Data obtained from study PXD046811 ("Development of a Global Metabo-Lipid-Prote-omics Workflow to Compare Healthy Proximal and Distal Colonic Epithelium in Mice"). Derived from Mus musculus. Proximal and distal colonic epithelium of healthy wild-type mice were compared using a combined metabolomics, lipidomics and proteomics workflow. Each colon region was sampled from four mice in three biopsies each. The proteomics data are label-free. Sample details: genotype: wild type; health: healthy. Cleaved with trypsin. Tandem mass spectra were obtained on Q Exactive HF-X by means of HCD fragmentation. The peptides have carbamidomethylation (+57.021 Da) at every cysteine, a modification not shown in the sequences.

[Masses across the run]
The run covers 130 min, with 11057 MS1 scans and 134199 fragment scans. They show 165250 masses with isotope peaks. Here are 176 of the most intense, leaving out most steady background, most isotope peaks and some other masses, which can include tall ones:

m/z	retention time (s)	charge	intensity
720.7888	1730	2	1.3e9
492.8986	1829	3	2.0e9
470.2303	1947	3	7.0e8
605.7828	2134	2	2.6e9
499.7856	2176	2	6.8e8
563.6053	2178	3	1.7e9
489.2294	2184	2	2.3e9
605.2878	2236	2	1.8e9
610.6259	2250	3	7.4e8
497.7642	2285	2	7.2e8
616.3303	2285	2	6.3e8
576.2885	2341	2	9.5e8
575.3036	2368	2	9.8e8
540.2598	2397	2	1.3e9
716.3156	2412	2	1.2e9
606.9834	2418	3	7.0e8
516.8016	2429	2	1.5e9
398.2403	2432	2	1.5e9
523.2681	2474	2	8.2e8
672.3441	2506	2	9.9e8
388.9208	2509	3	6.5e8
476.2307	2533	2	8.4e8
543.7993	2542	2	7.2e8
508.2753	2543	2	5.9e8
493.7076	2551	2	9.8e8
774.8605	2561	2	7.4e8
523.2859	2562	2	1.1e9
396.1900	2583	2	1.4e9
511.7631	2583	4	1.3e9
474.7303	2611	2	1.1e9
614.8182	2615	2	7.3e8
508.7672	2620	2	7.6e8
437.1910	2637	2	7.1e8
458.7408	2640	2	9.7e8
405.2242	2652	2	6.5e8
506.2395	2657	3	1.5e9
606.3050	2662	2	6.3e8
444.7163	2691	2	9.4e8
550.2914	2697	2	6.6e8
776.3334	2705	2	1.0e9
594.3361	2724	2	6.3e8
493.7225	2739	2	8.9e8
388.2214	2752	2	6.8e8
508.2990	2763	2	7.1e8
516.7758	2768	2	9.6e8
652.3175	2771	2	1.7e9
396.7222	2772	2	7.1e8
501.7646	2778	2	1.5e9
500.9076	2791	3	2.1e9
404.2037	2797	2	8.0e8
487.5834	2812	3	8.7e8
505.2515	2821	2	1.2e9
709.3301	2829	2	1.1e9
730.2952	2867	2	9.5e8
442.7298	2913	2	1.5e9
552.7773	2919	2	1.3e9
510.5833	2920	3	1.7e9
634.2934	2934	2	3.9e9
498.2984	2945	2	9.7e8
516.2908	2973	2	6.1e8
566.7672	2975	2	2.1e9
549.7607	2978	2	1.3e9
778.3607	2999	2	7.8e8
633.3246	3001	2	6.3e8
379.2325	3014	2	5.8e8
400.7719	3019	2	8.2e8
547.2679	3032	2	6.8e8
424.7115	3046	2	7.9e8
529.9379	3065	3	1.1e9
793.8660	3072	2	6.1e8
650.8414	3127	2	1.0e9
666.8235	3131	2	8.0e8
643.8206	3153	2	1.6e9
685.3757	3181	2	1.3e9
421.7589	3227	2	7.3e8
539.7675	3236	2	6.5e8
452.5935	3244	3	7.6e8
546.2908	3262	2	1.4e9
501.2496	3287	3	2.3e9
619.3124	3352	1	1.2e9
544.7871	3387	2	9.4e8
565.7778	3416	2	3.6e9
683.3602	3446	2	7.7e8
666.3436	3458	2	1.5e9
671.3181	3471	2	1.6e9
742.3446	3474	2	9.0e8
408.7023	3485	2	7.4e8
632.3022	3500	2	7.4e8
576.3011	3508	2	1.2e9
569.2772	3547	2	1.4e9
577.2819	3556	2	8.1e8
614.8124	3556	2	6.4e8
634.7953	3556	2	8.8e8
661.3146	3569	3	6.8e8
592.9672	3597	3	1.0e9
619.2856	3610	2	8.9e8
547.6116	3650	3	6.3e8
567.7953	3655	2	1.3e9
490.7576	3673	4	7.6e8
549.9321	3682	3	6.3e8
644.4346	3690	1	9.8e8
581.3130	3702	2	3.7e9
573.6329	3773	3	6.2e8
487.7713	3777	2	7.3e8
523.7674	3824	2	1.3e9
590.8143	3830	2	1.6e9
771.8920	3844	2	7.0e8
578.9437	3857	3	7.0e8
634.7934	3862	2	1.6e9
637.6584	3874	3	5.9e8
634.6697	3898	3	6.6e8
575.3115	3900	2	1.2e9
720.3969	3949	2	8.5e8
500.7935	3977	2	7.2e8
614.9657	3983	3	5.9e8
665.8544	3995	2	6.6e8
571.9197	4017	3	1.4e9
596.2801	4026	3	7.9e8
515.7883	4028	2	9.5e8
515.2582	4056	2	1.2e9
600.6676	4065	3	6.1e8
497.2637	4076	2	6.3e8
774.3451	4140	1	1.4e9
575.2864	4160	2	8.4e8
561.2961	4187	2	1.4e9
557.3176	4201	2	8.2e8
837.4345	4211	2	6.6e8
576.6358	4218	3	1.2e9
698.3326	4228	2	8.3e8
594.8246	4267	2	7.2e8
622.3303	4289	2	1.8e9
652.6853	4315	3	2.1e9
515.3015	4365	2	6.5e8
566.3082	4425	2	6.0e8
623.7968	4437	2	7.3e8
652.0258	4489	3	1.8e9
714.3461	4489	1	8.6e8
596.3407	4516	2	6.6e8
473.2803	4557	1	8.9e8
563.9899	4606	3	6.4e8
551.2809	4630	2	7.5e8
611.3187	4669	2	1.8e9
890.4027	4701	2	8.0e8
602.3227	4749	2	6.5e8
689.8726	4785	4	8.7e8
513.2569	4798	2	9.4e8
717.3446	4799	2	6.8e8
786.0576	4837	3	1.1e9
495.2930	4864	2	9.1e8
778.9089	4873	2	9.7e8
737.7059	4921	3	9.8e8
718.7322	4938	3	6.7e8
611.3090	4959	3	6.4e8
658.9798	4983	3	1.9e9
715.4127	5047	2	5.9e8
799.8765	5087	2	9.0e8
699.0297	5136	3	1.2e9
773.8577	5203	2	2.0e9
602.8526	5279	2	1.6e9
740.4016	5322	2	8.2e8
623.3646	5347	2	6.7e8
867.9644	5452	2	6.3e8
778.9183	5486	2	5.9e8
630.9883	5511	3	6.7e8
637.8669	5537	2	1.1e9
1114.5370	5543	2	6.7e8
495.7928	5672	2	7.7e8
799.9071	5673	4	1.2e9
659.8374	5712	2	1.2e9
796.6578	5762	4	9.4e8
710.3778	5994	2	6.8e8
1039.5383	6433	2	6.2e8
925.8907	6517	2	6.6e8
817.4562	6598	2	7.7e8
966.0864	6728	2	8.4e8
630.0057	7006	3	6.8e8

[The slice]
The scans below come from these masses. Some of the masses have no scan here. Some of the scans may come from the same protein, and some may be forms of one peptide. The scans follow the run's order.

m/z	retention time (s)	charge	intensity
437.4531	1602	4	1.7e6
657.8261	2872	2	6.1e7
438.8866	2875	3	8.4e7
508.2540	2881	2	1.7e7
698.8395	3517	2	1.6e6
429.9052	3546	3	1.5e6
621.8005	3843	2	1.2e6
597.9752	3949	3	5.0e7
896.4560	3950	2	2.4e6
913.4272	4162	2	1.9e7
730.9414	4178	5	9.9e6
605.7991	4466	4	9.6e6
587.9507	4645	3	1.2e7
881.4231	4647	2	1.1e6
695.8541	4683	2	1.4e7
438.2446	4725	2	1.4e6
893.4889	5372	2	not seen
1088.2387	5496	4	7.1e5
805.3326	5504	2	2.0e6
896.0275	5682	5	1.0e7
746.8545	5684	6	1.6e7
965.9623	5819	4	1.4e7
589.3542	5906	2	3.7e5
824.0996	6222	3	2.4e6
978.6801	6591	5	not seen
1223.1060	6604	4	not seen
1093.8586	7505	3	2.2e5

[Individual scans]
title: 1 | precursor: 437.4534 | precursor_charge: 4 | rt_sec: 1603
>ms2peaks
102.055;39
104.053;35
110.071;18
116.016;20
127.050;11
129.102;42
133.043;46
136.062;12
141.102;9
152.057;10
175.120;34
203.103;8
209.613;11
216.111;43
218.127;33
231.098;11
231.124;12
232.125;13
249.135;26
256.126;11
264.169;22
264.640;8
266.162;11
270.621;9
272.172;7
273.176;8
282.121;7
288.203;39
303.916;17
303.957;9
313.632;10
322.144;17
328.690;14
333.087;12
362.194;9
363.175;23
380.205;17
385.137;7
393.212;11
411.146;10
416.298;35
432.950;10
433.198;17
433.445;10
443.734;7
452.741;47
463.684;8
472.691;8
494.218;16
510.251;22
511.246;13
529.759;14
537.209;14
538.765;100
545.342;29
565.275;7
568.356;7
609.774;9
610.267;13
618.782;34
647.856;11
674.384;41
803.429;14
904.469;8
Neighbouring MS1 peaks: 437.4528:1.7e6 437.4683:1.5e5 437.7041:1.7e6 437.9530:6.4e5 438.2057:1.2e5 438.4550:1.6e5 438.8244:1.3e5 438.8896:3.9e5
Peptide: KHNMCGDTEEEKIR (prob. 99%)
From: Glutathione S-transferase Mu 5 (Gstm5, P48774)
Peaks accounted for: 175.120 (y1), 288.203 (y2), 416.298 (y3), 545.342 (y4), 273.176 (y4(2+)), 674.384 (y5), 803.429 (y6), 904.469 (y7), 452.741 (y7(2+)), 510.251 (y8(2+)), 538.765 (y9(2+)), 618.782 (y10(2+)), 266.162 (b2), 380.205 (b3), 511.246 (b4), 256.126 (b4(2+)), 472.691 (b8(2+)), 537.209 (b9(2+)), 264.169 (y4-H2O(2+)), 328.690 (y5-H2O(2+)), 393.212 (y6-H2O(2+)), 443.734 (y7-H2O(2+)), 529.759 (y9-H2O(2+)), 609.774 (y10-H2O(2+)), 610.267 (y10-NH3(2+)), 249.135 (b2-NH3), 362.194 (b3-H2O), 363.175 (b3-NH3), 494.218 (b4-NH3), 463.684 (b8-H2O(2+)), 432.950 (p-H2O(4+)), 433.198 (p-NH3(4+)), 203.103 (int. TE-CO), 231.098 (int. TE), 333.087 (int. CGD), 102.055 (imm E), 104.053 (imm M), 110.071 (imm H), 133.043 (imm C(cam)), 433.445 (p-NH3(4+)+i)

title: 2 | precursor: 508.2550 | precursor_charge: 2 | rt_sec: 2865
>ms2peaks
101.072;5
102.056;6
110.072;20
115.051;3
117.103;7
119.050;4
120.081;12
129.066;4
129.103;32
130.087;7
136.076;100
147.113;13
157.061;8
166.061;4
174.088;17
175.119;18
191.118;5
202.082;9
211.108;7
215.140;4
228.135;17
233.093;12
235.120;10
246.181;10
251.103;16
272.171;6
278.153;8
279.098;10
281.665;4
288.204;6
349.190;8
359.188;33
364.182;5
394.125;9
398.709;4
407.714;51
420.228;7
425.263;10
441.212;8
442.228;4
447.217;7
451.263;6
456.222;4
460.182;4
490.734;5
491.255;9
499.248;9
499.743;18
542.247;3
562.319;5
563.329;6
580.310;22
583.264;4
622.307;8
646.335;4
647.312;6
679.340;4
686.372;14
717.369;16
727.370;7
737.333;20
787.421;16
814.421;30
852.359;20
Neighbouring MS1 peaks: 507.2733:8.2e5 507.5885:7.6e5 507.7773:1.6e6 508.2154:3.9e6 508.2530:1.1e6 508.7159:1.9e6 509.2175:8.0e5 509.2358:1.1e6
Peptide: NSPHELYR (prob. 98%)
From: Collagen alpha-2(VI) chain (Col6a2, Q02788)
Peaks accounted for: 175.119 (y1), 451.263 (y3), 580.310 (y4), 717.369 (y5), 359.188 (y5(2+)), 814.421 (y6), 407.714 (y6(2+)), 202.082 (b2), 398.709 (y6-H2O(2+)), 442.228 (y7-H2O(2+)), 174.088 (a2), 499.248 (p-H2O(2+)), 499.743 (p-NH3(2+)), 235.120 (int. PH), 102.056 (imm E), 110.072 (imm H), 136.076 (imm Y)

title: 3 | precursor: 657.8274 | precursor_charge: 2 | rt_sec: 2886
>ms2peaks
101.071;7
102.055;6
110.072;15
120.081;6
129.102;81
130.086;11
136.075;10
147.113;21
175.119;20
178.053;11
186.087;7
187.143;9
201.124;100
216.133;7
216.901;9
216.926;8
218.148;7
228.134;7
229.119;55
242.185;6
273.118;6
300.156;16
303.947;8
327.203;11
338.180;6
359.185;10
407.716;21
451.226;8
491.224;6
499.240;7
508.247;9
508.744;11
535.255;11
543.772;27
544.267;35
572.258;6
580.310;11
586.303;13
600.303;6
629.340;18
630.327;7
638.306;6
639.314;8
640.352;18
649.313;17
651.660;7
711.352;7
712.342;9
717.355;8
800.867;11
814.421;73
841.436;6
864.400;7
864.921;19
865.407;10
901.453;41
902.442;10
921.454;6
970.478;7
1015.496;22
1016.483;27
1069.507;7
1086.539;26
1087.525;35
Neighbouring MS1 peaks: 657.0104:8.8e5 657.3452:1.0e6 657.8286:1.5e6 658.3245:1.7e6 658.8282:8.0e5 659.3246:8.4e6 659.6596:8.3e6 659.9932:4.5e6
Compared with scan 2, this peptide measures about 299.14 Da heavier. Recurring here: that scan's y1, y4, y5, y5(2+), y6 and y6(2+).
Peptide: DIANSPHELYR (prob. 99%)
From: Collagen alpha-2(VI) chain (Col6a2, Q02788)
Peaks accounted for: 175.119 (y1), 338.180 (y2), 580.310 (y4), 717.355 (y5), 359.185 (y5(2+)), 814.421 (y6), 407.716 (y6(2+)), 901.453 (y7), 451.226 (y7(2+)), 1015.496 (y8), 508.247 (y8(2+)), 1086.539 (y9), 543.772 (y9(2+)), 600.303 (y10(2+)), 229.119 (b2), 300.156 (b3), 864.400 (b8), 499.240 (y8-H2O(2+)), 1069.507 (y9-NH3), 535.255 (y9-NH3(2+)), 201.124 (a2), 649.313 (p-NH3(2+)), 186.087 (int. AN), 273.118 (int. ANS), 102.055 (imm E), 110.072 (imm H), 136.075 (imm Y), 508.744 (y8(2+)+i)

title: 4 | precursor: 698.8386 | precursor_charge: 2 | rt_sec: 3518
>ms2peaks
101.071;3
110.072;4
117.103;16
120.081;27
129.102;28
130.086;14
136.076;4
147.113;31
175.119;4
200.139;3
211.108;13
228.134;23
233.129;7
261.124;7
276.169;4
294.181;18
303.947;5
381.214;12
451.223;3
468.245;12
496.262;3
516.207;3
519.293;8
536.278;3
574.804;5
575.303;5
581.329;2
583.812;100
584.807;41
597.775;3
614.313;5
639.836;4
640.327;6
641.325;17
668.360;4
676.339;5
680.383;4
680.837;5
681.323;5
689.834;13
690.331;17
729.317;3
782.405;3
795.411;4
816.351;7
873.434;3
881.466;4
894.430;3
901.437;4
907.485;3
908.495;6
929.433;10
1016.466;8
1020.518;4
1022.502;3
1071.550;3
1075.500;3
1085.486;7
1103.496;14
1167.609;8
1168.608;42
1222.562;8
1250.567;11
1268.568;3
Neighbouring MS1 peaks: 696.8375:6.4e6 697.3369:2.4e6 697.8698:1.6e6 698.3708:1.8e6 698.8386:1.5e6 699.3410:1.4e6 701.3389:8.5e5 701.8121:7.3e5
Peptide: DDERVNSLSSFK (prob. 99%)
From: Collagen alpha-2(VI) chain (Col6a2, Q02788)
Peaks accounted for: 147.113 (y1), 294.181 (y2), 381.214 (y3), 468.245 (y4), 581.329 (y5), 668.360 (y6), 782.405 (y7), 881.466 (y8), 519.293 (y9(2+)), 583.812 (y10(2+)), 641.325 (y11(2+)), 516.207 (b4), 729.317 (b6), 816.351 (b7), 929.433 (b8), 1016.466 (b9), 1103.496 (b10), 1250.567 (b11), 129.102 (y1-H2O), 130.086 (y1-NH3), 276.169 (y2-H2O), 451.223 (y4-NH3), 574.804 (y10-H2O(2+)), 575.303 (y10-NH3(2+)), 1085.486 (b10-H2O), 901.437 (a8), 1075.500 (a10), 689.834 (p-H2O(2+)), 690.331 (p-NH3(2+)), 120.081 (imm F)

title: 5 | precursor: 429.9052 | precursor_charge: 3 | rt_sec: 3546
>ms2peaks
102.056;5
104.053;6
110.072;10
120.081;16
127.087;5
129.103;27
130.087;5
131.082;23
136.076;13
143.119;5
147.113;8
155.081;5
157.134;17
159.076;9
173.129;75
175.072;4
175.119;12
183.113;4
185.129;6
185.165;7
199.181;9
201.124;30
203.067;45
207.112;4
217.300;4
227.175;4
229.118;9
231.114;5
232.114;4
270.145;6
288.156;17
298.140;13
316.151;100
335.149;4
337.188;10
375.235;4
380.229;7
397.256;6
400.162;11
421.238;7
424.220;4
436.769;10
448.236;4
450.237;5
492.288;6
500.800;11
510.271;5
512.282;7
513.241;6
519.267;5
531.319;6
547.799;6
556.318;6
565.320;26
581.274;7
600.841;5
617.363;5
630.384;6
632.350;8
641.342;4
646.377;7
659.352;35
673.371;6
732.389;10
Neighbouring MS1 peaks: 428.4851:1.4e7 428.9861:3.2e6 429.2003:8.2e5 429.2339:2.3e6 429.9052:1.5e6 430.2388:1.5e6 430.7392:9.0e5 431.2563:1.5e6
Peptide: SAEQIVESIRR (prob. 99%)
From: Protein SCO2 homolog, mitochondrial (Sco2, Q8VCL2)
Peaks accounted for: 175.119 (y1), 380.229 (y6(2+)), 436.769 (y7(2+)), 500.800 (y8(2+)), 565.320 (y9(2+)), 600.841 (y10(2+)), 159.076 (b2), 492.288 (y8-NH3(2+)), 556.318 (y9-H2O(2+)), 131.082 (a2), 102.056 (imm E)

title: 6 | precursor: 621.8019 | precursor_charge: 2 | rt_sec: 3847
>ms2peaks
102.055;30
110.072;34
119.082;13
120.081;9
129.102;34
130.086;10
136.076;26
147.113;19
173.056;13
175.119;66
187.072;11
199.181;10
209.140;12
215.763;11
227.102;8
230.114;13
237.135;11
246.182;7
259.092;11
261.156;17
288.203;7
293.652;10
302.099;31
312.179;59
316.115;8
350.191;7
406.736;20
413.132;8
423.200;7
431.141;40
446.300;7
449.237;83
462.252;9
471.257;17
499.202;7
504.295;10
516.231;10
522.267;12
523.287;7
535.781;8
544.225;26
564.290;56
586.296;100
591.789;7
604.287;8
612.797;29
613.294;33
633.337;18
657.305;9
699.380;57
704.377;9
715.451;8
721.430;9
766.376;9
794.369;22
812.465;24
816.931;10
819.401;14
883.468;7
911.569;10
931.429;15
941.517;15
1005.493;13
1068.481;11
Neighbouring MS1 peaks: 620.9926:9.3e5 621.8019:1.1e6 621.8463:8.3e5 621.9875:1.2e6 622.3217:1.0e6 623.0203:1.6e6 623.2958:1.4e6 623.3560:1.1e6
Peptide: EDGELIEYFK (prob. 95%)
From: Translation initiation factor eIF2B subunit alpha (Eif2b1, Q99LC8)
Peaks accounted for: 147.113 (y1), 586.296 (y4), 699.380 (y5), 350.191 (y5(2+)), 812.465 (y6), 406.736 (y6(2+)), 471.257 (y7(2+)), 302.099 (b3), 431.141 (b4), 544.225 (b5), 657.305 (b6), 129.102 (y1-H2O), 130.086 (y1-NH3), 462.252 (y7-H2O(2+)), 413.132 (b4-H2O), 102.055 (a1), 516.231 (a5), 612.797 (p-H2O(2+)), 613.294 (p-NH3(2+)), 173.056 (int. DG), 187.072 (int. GE), 120.081 (imm F), 136.076 (imm Y)
Likely also present: RVTFEADENENITVVK (3+, m/z 621.99): 246.182 (y2), 446.300 (y4), 504.295 (b4), 633.337 (b5), 704.377 (b6), 819.401 (b7)

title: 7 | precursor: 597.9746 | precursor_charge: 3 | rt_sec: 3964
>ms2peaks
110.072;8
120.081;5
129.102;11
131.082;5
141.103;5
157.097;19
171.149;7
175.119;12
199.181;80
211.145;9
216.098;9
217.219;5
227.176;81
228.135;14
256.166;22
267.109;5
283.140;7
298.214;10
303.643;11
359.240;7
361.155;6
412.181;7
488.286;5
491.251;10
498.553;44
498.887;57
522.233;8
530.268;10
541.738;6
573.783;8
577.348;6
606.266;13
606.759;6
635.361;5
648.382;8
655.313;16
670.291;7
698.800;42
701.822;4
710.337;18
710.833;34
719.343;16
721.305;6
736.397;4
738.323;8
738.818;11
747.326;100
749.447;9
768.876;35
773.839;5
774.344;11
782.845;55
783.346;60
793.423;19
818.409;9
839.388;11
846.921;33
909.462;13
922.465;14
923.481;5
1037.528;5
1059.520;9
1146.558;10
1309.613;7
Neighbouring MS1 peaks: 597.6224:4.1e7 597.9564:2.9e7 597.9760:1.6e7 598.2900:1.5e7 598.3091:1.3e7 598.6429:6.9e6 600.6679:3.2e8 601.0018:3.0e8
Peptide: VGVVQYSHEGTFEAIR (prob. 99%)
From: Collagen alpha-2(VI) chain (Col6a2, Q02788)
Peaks accounted for: 175.119 (y1), 359.240 (y3), 488.286 (y4), 635.361 (y5), 736.397 (y6), 793.423 (y7), 922.465 (y8), 1059.520 (y9), 530.268 (y9(2+)), 1146.558 (y10), 573.783 (y10(2+)), 1309.613 (y11), 655.313 (y11(2+)), 719.343 (y12(2+)), 768.876 (y13(2+)), 818.409 (y14(2+)), 846.921 (y15(2+)), 157.097 (b2), 256.166 (b3), 710.337 (y12-H2O(2+)), 710.833 (y12-NH3(2+)), 491.251 (b9-H2O(2+)), 129.102 (a2), 110.072 (imm H), 120.081 (imm F)
Likely also present: SAGACTAAAFLR (2+, m/z 598.30): 216.098 (b3), 577.348 (y5), 648.382 (y6), 909.462 (y8), 1037.528 (y10)

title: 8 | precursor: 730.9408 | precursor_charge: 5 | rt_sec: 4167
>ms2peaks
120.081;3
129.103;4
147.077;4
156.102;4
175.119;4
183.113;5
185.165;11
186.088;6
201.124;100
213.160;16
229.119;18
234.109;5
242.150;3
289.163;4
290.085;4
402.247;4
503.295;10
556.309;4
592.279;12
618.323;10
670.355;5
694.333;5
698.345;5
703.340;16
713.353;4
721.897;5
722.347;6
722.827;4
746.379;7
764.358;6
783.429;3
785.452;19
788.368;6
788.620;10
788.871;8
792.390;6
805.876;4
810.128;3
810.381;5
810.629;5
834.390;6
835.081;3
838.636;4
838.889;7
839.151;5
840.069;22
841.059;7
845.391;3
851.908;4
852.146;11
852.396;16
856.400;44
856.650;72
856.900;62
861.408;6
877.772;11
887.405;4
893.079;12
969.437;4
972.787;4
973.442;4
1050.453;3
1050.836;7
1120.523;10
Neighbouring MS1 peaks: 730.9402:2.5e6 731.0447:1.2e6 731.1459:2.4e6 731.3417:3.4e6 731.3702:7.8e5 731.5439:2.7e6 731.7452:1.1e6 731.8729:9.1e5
Peptide: DIANSPHELYRN(deam)NYATMRPDSTEIDQDTINR (prob. 40%); DIAN(deam)SPHELYRNNYATMRPDSTEIDQDTINR (prob. 25%); DIANSPHELYRNN(deam)YATMRPDSTEIDQDTINR (prob. 10%)
The peaks do not settle the modification site.
From: Collagen alpha-2(VI) chain (Col6a2, Q02788), if the peptide is right
Fragments explained for the first candidate: 175.119 (y1), 289.163 (y2), 402.247 (y3), 503.295 (y4), 618.323 (y5), 746.379 (y6), 861.408 (y7), 1120.523 (y19(2+)), 972.787 (y24(3+)), 1050.836 (y26(3+)), 229.119 (b2), 893.079 (b23(3+)), 887.405 (y15-NH3(2+)), 201.124 (a2)

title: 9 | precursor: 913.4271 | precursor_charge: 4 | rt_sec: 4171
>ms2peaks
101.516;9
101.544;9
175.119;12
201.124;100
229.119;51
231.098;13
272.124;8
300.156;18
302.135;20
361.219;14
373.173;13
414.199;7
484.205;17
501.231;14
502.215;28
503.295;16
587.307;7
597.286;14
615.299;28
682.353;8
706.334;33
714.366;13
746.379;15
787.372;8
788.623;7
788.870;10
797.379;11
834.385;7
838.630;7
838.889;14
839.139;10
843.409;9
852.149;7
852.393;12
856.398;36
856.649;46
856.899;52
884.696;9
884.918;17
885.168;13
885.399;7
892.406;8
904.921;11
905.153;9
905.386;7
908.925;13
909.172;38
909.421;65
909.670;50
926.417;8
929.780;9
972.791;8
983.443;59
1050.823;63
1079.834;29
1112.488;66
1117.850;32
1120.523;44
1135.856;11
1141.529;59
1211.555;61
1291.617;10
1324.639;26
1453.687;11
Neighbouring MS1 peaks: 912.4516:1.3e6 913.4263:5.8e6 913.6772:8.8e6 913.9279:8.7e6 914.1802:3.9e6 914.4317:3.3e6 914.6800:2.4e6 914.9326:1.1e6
Against scan 3, this peptide measures about 2336.04 Da heavier. The peaks in common include scan 3's b2, b3 and y1.
Peptide: DIANSPHELYRN(deam)NYATMRPDSTEIDQDTINR (prob. 80%)
From: Collagen alpha-2(VI) chain (Col6a2, Q02788), if the peptide is right
Peaks accounted for: 175.119 (y1), 503.295 (y4), 746.379 (y6), 1291.617 (y11), 1120.523 (y19(2+)), 929.780 (y23(3+)), 972.791 (y24(3+)), 1050.823 (y26(3+)), 1079.834 (y27(3+)), 1117.850 (y28(3+)), 1141.529 (y29(3+)), 856.398 (y29(4+)), 229.119 (b2), 300.156 (b3), 414.199 (b4), 501.231 (b5), 706.334 (b12(2+)), 484.205 (b5-NH3), 201.124 (a2), 908.925 (p-H2O(4+)), 909.172 (p-NH3(4+)), 231.098 (int. TE), 856.649 (y29(4+)+i), 856.899 (y29(4+)+2i), 909.421 (p-NH3(4+)+i), 909.670 (p-NH3(4+)+2i)

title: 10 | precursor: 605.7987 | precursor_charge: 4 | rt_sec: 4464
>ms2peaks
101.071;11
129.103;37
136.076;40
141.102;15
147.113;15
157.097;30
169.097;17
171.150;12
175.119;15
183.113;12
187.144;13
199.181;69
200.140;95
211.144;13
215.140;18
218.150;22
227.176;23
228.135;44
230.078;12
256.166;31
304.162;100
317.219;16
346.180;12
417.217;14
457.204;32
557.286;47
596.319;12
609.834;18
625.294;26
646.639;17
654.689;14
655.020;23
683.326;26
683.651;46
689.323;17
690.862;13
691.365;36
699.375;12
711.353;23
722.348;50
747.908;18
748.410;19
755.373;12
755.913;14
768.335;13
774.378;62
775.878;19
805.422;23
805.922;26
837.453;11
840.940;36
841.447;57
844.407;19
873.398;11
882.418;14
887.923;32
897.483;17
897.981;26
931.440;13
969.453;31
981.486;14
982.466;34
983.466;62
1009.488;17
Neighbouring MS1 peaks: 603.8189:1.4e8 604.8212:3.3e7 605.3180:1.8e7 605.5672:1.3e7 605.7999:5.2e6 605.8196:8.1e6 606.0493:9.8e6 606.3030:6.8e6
Compared with scan 7, the neutral mass is about 628.26 Da heavier. The peaks in common include that scan's b2, b3 and y1. Shifted by that mass, divided by the ion's charge: scan 7's y9(2+) to 844.407 (y14(2+) here), y10(2+) to 887.923 (y15(2+) here), y11(2+) to 969.453 (y16(2+) here).
Peptide: VGVVQYSHEGTFEAIRLDDER (prob. 90%)
From: Collagen alpha-2(VI) chain (Col6a2, Q02788)
Peaks accounted for: 175.119 (y1), 304.162 (y2), 711.353 (y12(2+)), 775.878 (y13(2+)), 844.407 (y14(2+)), 887.923 (y15(2+)), 969.453 (y16(2+)), 646.639 (y16(3+)), 689.323 (y17(3+)), 722.348 (y18(3+)), 755.373 (y19(3+)), 774.378 (y20(3+)), 157.097 (b2), 256.166 (b3), 981.486 (b9-H2O), 982.466 (b9-NH3), 129.103 (a2), 101.071 (imm Q), 136.076 (imm Y)

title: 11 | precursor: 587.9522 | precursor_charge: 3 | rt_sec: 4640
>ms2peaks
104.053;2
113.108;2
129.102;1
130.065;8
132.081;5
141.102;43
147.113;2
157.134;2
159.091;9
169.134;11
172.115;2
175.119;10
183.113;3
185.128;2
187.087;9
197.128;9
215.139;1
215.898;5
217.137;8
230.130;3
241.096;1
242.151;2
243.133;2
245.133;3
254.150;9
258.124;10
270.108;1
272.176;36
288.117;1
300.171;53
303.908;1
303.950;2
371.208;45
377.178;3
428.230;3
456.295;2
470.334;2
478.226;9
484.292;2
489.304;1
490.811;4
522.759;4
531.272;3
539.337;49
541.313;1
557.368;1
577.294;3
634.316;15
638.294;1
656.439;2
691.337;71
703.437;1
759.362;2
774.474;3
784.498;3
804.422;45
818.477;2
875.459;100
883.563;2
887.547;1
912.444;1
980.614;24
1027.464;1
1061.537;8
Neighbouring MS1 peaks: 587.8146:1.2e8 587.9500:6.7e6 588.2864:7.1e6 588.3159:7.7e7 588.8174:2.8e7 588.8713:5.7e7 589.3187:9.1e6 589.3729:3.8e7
Peptide: MLLEFTDTSYEEKR (prob. 90%)
From: Glutathione S-transferase Mu 5 (Gstm5, P48774)
Peaks accounted for: 175.119 (y1), 912.444 (y7), 1027.464 (y8), 638.294 (y10(2+)), 759.362 (y12(2+)), 245.133 (b2), 634.316 (b5), 217.137 (a2), 104.053 (imm M)
Likely also present: IWALGGVTSDR (2+, m/z 587.81): 300.171 (b2), 371.208 (b3), 377.178 (y3), 478.226 (y4), 484.292 (b4), 541.313 (b5), 577.294 (y5), 691.337 (y7), 804.422 (y8), 875.459 (y9), 1061.537 (y10)

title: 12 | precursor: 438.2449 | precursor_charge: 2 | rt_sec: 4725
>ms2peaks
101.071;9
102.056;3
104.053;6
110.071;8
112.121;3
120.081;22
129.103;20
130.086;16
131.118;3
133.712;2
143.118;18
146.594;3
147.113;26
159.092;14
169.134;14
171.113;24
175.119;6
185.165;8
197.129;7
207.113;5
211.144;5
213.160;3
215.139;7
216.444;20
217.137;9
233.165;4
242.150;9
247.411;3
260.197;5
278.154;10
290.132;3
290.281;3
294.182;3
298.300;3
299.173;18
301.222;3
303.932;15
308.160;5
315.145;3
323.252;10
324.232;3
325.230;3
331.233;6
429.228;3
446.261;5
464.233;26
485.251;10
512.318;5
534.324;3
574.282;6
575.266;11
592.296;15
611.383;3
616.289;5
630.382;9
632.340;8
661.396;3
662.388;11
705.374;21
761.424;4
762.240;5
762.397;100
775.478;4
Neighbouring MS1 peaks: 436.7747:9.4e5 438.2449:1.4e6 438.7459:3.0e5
Peptide: LGLQWMK (prob. 99%)
From: Probable proline--tRNA ligase, mitochondrial (Pars2, Q8CFI5)
Peaks accounted for: 147.113 (y1), 278.154 (y2), 464.233 (y3), 592.296 (y4), 705.374 (y5), 762.397 (y6), 171.113 (b2), 129.103 (y1-H2O), 130.086 (y1-NH3), 574.282 (y4-H2O), 575.266 (y4-NH3), 143.118 (a2), 242.150 (int. LQ), 299.173 (int. GLQ), 315.145 (int. QW), 485.251 (int. GLQW), 101.071 (imm Q), 104.053 (imm M), 159.092 (imm W)

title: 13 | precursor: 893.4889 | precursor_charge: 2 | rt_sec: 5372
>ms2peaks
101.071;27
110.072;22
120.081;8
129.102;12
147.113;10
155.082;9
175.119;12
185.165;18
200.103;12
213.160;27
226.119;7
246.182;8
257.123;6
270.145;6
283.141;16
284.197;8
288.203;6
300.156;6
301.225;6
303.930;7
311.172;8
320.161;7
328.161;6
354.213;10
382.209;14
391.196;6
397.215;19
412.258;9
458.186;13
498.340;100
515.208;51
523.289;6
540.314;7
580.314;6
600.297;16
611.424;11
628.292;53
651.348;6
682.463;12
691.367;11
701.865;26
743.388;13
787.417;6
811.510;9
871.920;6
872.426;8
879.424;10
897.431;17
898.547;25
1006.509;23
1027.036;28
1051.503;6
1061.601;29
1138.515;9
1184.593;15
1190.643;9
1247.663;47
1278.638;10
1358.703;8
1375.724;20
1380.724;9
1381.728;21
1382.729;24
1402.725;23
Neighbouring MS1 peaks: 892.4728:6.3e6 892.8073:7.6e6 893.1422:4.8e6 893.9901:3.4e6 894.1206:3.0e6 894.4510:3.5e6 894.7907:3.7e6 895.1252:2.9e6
Peptide: no peptide assigned

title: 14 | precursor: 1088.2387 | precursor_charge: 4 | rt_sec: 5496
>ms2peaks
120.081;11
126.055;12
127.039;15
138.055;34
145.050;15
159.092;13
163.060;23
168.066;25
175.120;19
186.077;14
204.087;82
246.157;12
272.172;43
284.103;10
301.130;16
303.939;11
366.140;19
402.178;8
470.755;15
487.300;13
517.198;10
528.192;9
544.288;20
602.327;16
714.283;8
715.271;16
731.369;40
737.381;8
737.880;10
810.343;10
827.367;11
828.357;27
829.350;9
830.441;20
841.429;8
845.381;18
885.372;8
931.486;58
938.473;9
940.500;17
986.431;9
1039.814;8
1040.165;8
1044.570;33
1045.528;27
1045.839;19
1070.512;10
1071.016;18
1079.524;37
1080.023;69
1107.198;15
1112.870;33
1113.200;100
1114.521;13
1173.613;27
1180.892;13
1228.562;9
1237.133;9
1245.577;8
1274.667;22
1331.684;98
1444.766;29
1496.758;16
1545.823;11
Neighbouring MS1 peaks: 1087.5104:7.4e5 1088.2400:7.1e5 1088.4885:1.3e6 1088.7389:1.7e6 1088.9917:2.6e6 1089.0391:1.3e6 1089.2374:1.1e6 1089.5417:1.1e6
Peptide: not identified

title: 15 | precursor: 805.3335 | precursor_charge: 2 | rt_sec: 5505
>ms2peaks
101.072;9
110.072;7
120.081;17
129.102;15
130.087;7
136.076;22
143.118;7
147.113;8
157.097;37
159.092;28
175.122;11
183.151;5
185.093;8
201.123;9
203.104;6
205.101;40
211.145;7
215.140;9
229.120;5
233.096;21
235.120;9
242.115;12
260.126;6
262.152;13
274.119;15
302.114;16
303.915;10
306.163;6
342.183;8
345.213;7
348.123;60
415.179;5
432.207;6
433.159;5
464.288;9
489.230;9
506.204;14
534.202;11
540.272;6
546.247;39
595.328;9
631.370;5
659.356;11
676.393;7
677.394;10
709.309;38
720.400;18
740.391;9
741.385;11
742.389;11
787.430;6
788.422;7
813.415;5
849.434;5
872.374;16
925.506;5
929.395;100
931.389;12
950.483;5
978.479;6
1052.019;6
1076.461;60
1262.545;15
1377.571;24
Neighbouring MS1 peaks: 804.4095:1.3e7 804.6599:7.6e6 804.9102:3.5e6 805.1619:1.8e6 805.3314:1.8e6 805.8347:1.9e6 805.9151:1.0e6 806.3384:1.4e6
Peptide: TMDWFGYYGGPCR (prob. 99%)
From: 4-hydroxy-2-oxoglutarate aldolase, mitochondrial (Hoga1, Q9DCU9)
Peaks accounted for: 175.122 (y1), 432.207 (y3), 489.230 (y4), 546.247 (y5), 709.309 (y6), 872.374 (y7), 929.395 (y8), 1076.461 (y9), 1262.545 (y10), 1377.571 (y11), 233.096 (b2), 348.123 (b3), 534.202 (b4), 415.179 (y3-NH3), 205.101 (a2), 506.204 (a4), 274.119 (int. DW-CO), 302.114 (int. DW), 120.081 (imm F), 136.076 (imm Y), 159.092 (imm W)

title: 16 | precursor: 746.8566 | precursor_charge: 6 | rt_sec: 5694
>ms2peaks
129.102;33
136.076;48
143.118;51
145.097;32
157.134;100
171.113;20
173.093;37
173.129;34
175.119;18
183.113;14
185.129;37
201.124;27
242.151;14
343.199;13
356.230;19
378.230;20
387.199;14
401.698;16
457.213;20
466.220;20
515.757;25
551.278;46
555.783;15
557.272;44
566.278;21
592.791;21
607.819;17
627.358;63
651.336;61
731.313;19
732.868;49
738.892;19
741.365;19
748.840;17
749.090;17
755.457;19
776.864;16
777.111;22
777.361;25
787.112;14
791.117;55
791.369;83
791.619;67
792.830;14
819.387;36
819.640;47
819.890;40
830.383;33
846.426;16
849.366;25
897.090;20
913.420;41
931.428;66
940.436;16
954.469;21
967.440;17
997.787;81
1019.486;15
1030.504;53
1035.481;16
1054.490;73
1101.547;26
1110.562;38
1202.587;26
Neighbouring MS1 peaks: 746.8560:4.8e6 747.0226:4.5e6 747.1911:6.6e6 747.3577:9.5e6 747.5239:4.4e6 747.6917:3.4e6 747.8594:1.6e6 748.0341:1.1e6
Peptide: ALCDRDVTVTAIGIGDMFHETHESENLYSIACDKPQQVR (prob. 99%)
From: Collagen alpha-2(VI) chain (Col6a2, Q02788)
Peaks accounted for: 175.119 (y1), 627.358 (y5), 755.457 (y6), 378.230 (y6(2+)), 1101.547 (y9), 551.278 (y9(2+)), 607.819 (y10(2+)), 651.336 (y11(2+)), 732.868 (y12(2+)), 846.426 (y14(2+)), 954.469 (y16(2+)), 940.436 (y23(3+)), 997.787 (y25(3+)), 1035.481 (y26(3+)), 1054.490 (y27(3+)), 185.129 (b2), 731.313 (b6), 830.383 (b7), 931.428 (b8), 466.220 (b8(2+)), 1030.504 (b9), 515.757 (b9(2+)), 566.278 (b10(2+)), 1202.587 (b11), 913.420 (b8-H2O), 457.213 (b8-H2O(2+)), 557.272 (b10-H2O(2+)), 592.791 (b11-H2O(2+)), 157.134 (a2), 143.118 (int. IG-CO), 145.097 (int. TA-CO), 171.113 (int. IG), 173.093 (int. TA), 173.129 (int. VT-CO), 183.113 (int. VT-H2O), 201.124 (int. VT), 242.151 (int. AIG), 343.199 (int. TAIG), 136.076 (imm Y)

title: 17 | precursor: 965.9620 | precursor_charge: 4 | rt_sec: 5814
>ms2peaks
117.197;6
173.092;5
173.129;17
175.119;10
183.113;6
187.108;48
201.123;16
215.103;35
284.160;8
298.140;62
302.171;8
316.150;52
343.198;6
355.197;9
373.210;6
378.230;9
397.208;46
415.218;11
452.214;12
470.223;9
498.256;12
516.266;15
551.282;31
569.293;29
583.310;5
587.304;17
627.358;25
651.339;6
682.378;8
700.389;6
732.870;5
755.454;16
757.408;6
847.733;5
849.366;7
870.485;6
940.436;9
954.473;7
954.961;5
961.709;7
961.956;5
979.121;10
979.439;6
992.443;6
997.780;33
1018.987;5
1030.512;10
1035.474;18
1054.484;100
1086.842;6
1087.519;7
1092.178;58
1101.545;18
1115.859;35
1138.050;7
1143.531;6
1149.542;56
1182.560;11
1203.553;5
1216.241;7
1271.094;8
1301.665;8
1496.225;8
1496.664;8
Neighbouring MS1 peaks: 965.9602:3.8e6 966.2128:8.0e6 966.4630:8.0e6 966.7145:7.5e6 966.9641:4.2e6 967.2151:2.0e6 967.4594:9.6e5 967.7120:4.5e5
Against scan 16, the neutral mass is about 615.28 Da lighter. Shared peaks include scan 16's y9, y9(2+), y11(2+), y12(2+), y16(2+), y23(3+), y26(3+) and y27(3+). Moved by the same mass: scan 16's b7 to 215.103 (b2 here), b8 to 316.150 (b3 here), b9 to 415.218 (b4 here), b11 to 587.304 (b6 here).
Peptide: DVTVTAIGIGDMFHETHESENLYSIACDKPQQVR (prob. 99%)
From: Collagen alpha-2(VI) chain (Col6a2, Q02788)
Peaks accounted for: 175.119 (y1), 627.358 (y5), 755.454 (y6), 378.230 (y6(2+)), 1030.512 (y8), 1101.545 (y9), 551.282 (y9(2+)), 1301.665 (y11), 651.339 (y11(2+)), 732.870 (y12(2+)), 954.473 (y16(2+)), 1018.987 (y17(2+)), 1087.519 (y18(2+)), 1138.050 (y19(2+)), 1271.094 (y21(2+)), 847.733 (y21(3+)), 940.436 (y23(3+)), 1035.474 (y26(3+)), 1054.484 (y27(3+)), 1092.178 (y28(3+)), 1115.859 (y29(3+)), 1149.542 (y30(3+)), 1182.560 (y31(3+)), 1216.241 (y32(3+)), 215.103 (b2), 316.150 (b3), 415.218 (b4), 516.266 (b5), 587.304 (b6), 700.389 (b7), 757.408 (b8), 870.485 (b9), 997.780 (b27(3+)), 298.140 (b3-H2O), 397.208 (b4-H2O), 498.256 (b5-H2O), 569.293 (b6-H2O), 682.378 (b7-H2O), 187.108 (a2), 961.709 (p-NH3(4+)), 173.092 (int. TA), 173.129 (int. VT-CO), 183.113 (int. VT-H2O), 201.123 (int. VT), 284.160 (int. TVT-H2O), 302.171 (int. TVT), 343.198 (int. TAIG), 373.210 (int. TVTA), 961.956 (p-NH3(4+)+i)

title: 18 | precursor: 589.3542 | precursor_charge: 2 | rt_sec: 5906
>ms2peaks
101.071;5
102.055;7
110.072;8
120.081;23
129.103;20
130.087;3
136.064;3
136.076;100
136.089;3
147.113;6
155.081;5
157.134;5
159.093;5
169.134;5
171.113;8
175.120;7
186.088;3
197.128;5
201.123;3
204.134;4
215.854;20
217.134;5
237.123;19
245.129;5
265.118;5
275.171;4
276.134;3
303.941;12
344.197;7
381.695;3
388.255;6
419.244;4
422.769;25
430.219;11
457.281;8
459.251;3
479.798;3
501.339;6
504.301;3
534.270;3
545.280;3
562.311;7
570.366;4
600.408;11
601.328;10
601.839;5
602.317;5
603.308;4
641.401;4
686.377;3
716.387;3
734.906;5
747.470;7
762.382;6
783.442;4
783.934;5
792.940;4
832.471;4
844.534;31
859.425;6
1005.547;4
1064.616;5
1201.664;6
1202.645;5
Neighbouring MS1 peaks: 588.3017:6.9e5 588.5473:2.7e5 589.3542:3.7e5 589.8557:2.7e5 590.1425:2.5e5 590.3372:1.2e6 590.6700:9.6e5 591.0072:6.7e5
Peptide: LGYPFVIIAGK (prob. 99%)
From: Probable proline--tRNA ligase, mitochondrial (Pars2, Q8CFI5)
Peaks accounted for: 147.113 (y1), 204.134 (y2), 275.171 (y3), 388.255 (y4), 501.339 (y5), 600.408 (y6), 747.470 (y7), 844.534 (y8), 422.769 (y8(2+)), 504.301 (y9(2+)), 1064.616 (y10), 171.113 (b2), 129.103 (y1-H2O), 130.087 (y1-NH3), 217.134 (int. PF-CO), 245.129 (int. PF), 344.197 (int. PFV), 457.281 (int. PFVI), 570.366 (int. PFVII), 641.401 (int. PFVIIA), 120.081 (imm F), 136.076 (imm Y)

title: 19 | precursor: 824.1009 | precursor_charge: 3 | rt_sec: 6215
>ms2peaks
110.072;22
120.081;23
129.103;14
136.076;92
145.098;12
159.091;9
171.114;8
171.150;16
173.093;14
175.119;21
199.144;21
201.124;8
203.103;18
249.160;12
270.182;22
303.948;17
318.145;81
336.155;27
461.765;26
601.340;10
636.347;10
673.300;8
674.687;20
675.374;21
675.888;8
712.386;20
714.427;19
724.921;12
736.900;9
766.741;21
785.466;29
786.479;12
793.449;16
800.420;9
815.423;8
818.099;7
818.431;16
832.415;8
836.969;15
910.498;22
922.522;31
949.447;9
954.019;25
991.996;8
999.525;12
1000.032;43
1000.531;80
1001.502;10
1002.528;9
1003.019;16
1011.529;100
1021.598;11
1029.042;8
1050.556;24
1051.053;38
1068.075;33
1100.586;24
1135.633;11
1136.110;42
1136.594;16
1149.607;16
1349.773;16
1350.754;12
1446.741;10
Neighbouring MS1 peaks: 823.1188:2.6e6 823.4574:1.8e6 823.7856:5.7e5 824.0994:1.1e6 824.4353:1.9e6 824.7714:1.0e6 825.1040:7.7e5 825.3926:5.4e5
Peptide: ATYLN(deam)SFSHVGTGIVHAINNVVR (prob. 99%)
From: Collagen alpha-2(VI) chain (Col6a2, Q02788)
Peaks accounted for: 175.119 (y1), 601.340 (y5), 714.427 (y6), 785.466 (y7), 922.522 (y8), 461.765 (y8(2+)), 1021.598 (y9), 1349.773 (y13), 724.921 (y14(2+)), 793.449 (y15(2+)), 836.969 (y16(2+)), 910.498 (y17(2+)), 954.019 (y18(2+)), 1011.529 (y19(2+)), 1068.075 (y20(2+)), 712.386 (y20(3+)), 1149.607 (y21(2+)), 766.741 (y21(3+)), 800.420 (y22(3+)), 173.093 (b2), 336.155 (b3), 1002.528 (y19-H2O(2+)), 1003.019 (y19-NH3(2+)), 318.145 (b3-H2O), 145.098 (a2), 818.099 (p-H2O(3+)), 818.431 (p-NH3(3+)), 171.114 (int. GI), 171.150 (int. VV-CO), 199.144 (int. VV), 270.182 (int. GIV), 110.072 (imm H), 120.081 (imm F), 136.076 (imm Y)

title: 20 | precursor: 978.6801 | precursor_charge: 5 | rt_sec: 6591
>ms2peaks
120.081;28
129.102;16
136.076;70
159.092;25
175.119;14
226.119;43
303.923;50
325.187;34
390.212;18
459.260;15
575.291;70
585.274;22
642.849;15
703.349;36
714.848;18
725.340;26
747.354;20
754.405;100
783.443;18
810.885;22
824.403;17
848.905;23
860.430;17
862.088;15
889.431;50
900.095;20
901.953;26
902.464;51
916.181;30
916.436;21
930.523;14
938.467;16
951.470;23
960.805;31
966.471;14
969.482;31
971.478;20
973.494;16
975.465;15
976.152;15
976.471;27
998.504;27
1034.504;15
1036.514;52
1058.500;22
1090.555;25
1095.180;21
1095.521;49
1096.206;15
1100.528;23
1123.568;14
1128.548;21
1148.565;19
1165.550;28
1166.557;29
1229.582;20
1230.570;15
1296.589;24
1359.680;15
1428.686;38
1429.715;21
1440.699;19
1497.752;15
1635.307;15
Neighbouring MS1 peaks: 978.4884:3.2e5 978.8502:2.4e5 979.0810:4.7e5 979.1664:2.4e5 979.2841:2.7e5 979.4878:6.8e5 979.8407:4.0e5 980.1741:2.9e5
Peptide: KKNEELGQLYQDQEVPKPEYWGGYILYPQVMEFWQGQTNR (prob. 90%)
From: Pyridoxine-5'-phosphate oxidase (Pnpo, Q91XF0)
Peaks accounted for: 175.119 (y1), 390.212 (y3), 575.291 (y5), 703.349 (y6), 889.431 (y7), 1036.514 (y8), 1165.550 (y9), 1296.589 (y10), 810.885 (y13(2+)), 1148.565 (y28(3+)), 1229.582 (y30(3+)), 129.102 (b2(2+)), 901.953 (b15(2+)), 1440.699 (b24(2+)), 960.805 (b24(3+)), 998.504 (b25(3+)), 1635.307 (b27(2+)), 1090.555 (b27(3+)), 1428.686 (b12-H2O), 1429.715 (b12-NH3), 714.848 (b12-H2O(2+)), 226.119 (int. PQ), 325.187 (int. PQV), 585.274 (int. PQVME), 120.081 (imm F), 136.076 (imm Y), 159.092 (imm W), 1166.557 (y9+i)

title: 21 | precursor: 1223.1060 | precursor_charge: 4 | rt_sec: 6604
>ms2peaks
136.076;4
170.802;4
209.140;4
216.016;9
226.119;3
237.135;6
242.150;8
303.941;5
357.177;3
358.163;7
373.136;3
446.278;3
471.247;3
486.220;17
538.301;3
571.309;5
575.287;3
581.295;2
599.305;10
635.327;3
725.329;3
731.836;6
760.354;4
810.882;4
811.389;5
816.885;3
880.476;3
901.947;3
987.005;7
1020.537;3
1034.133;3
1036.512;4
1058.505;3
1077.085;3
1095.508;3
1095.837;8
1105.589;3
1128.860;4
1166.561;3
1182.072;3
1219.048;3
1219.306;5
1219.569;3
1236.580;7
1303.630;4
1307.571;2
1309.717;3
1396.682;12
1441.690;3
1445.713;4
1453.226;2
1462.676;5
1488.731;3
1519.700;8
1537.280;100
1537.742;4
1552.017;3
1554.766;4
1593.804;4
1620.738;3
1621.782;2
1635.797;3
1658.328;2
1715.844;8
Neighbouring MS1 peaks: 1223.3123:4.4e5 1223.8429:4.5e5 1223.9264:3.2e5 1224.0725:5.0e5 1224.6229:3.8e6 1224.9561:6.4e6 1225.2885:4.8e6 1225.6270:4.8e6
The same neutral mass as scan 20, at another charge and at about the same time. The peaks in common include that scan's b15(2+), y5, y8 and y13(2+).
Peptide: KKNEELGQLYQDQEVPKPEYWGGYILYPQVMEFWQGQTNR (prob. 60%)
From: Pyridoxine-5'-phosphate oxidase (Pnpo, Q91XF0), if the peptide is right
Peaks accounted for: 575.287 (y5), 1036.512 (y8), 1620.738 (y13), 810.882 (y13(2+)), 1593.804 (y26(2+)), 1658.328 (y27(2+)), 901.947 (b15(2+)), 1488.731 (b25-NH3(2+)), 136.076 (imm Y), 811.389 (y13(2+)+i)

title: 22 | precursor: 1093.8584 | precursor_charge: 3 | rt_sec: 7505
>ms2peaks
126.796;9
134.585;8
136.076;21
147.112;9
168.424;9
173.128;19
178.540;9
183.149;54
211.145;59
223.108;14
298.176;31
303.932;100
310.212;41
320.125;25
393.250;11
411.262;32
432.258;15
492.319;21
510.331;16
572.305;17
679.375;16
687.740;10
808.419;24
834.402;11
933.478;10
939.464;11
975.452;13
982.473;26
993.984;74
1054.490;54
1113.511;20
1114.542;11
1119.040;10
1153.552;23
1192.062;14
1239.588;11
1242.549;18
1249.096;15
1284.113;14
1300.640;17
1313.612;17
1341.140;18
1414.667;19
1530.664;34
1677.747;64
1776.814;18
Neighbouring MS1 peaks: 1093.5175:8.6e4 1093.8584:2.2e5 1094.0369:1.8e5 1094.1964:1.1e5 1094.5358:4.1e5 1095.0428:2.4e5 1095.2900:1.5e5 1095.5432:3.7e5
Peptide: YSSIFNALFTNAHGESLLAEMGCYGLGVTR picked at isotope +1 (prob. 90%)
From: Probable proline--tRNA ligase, mitochondrial (Pars2, Q8CFI5)
Peaks accounted for: 432.258 (y4), 982.473 (y9), 1113.511 (y10), 1242.549 (y11), 1313.612 (y12), 975.452 (y18(2+)), 1192.062 (y22(2+)), 1284.113 (y24(2+)), 1341.140 (y25(2+)), 1414.667 (y26(2+)), 1239.588 (y23-H2O(2+)), 320.125 (b3-H2O), 223.108 (a2), 136.076 (imm Y)

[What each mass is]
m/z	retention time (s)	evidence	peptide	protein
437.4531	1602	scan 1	KHNMCGDTEEEKIR	Gstm5
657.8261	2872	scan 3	DIANSPHELYR	Col6a2
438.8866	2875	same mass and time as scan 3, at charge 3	DIANSPHELYR	Col6a2
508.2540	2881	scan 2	NSPHELYR	Col6a2
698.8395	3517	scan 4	DDERVNSLSSFK	Col6a2
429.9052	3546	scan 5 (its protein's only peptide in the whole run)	SAEQIVESIRR	Sco2 (rests on one peptide)
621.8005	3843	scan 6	EDGELIEYFK	Eif2b1
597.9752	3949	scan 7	VGVVQYSHEGTFEAIR	Col6a2
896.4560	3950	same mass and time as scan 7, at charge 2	VGVVQYSHEGTFEAIR	Col6a2
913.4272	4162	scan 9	DIANSPHELYRN(deam)NYATMRPDSTEIDQDTINR (uncertain)	Col6a2, if the peptide is right
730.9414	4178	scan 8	DIANSPHELYRN(deam)NYATMRPDSTEIDQDTINR (only a guess)	Col6a2, if the peptide is right
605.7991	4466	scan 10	VGVVQYSHEGTFEAIRLDDER	Col6a2
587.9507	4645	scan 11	MLLEFTDTSYEEKR	Gstm5
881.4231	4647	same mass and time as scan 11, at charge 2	MLLEFTDTSYEEKR	Gstm5
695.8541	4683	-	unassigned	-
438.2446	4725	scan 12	LGLQWMK	Pars2
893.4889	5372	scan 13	unassigned	-
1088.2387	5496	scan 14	unassigned	-
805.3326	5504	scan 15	TMDWFGYYGGPCR	Hoga1
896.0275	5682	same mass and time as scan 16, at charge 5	ALCDRDVTVTAIGIGDMFHETHESENLYSIACDKPQQVR	Col6a2
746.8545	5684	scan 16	ALCDRDVTVTAIGIGDMFHETHESENLYSIACDKPQQVR	Col6a2
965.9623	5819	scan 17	DVTVTAIGIGDMFHETHESENLYSIACDKPQQVR	Col6a2
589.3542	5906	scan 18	LGYPFVIIAGK	Pars2
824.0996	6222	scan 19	ATYLN(deam)SFSHVGTGIVHAINNVVR	Col6a2
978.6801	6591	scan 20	KKNEELGQLYQDQEVPKPEYWGGYILYPQVMEFWQGQTNR	Pnpo
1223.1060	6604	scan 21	KKNEELGQLYQDQEVPKPEYWGGYILYPQVMEFWQGQTNR (uncertain)	Pnpo, if the peptide is right
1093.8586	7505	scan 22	YSSIFNALFTNAHGESLLAEMGCYGLGVTR picked at isotope +1	Pars2

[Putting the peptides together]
- Scans 1 and 11: 2 peptides of Glutathione S-transferase Mu 5 (Gstm5, P48774). These scans cover residues 22-35 and 86-99 of its 224 residues.
- Scans 2, 3, 4, 7, 10, 16, 17 and 19: 8 peptides of Collagen alpha-2(VI) chain (Col6a2, Q02788). These scans cover residues 218-228, 675-703, 761-799 and 923-945 of its 1034 residues. Scans 8 and 9 may belong here too.
- Scans 12, 18 and 22: 3 peptides of Probable proline--tRNA ligase, mitochondrial (Pars2, Q8CFI5). These scans cover residues 237-243, 317-346 and 428-438 of its 475 residues.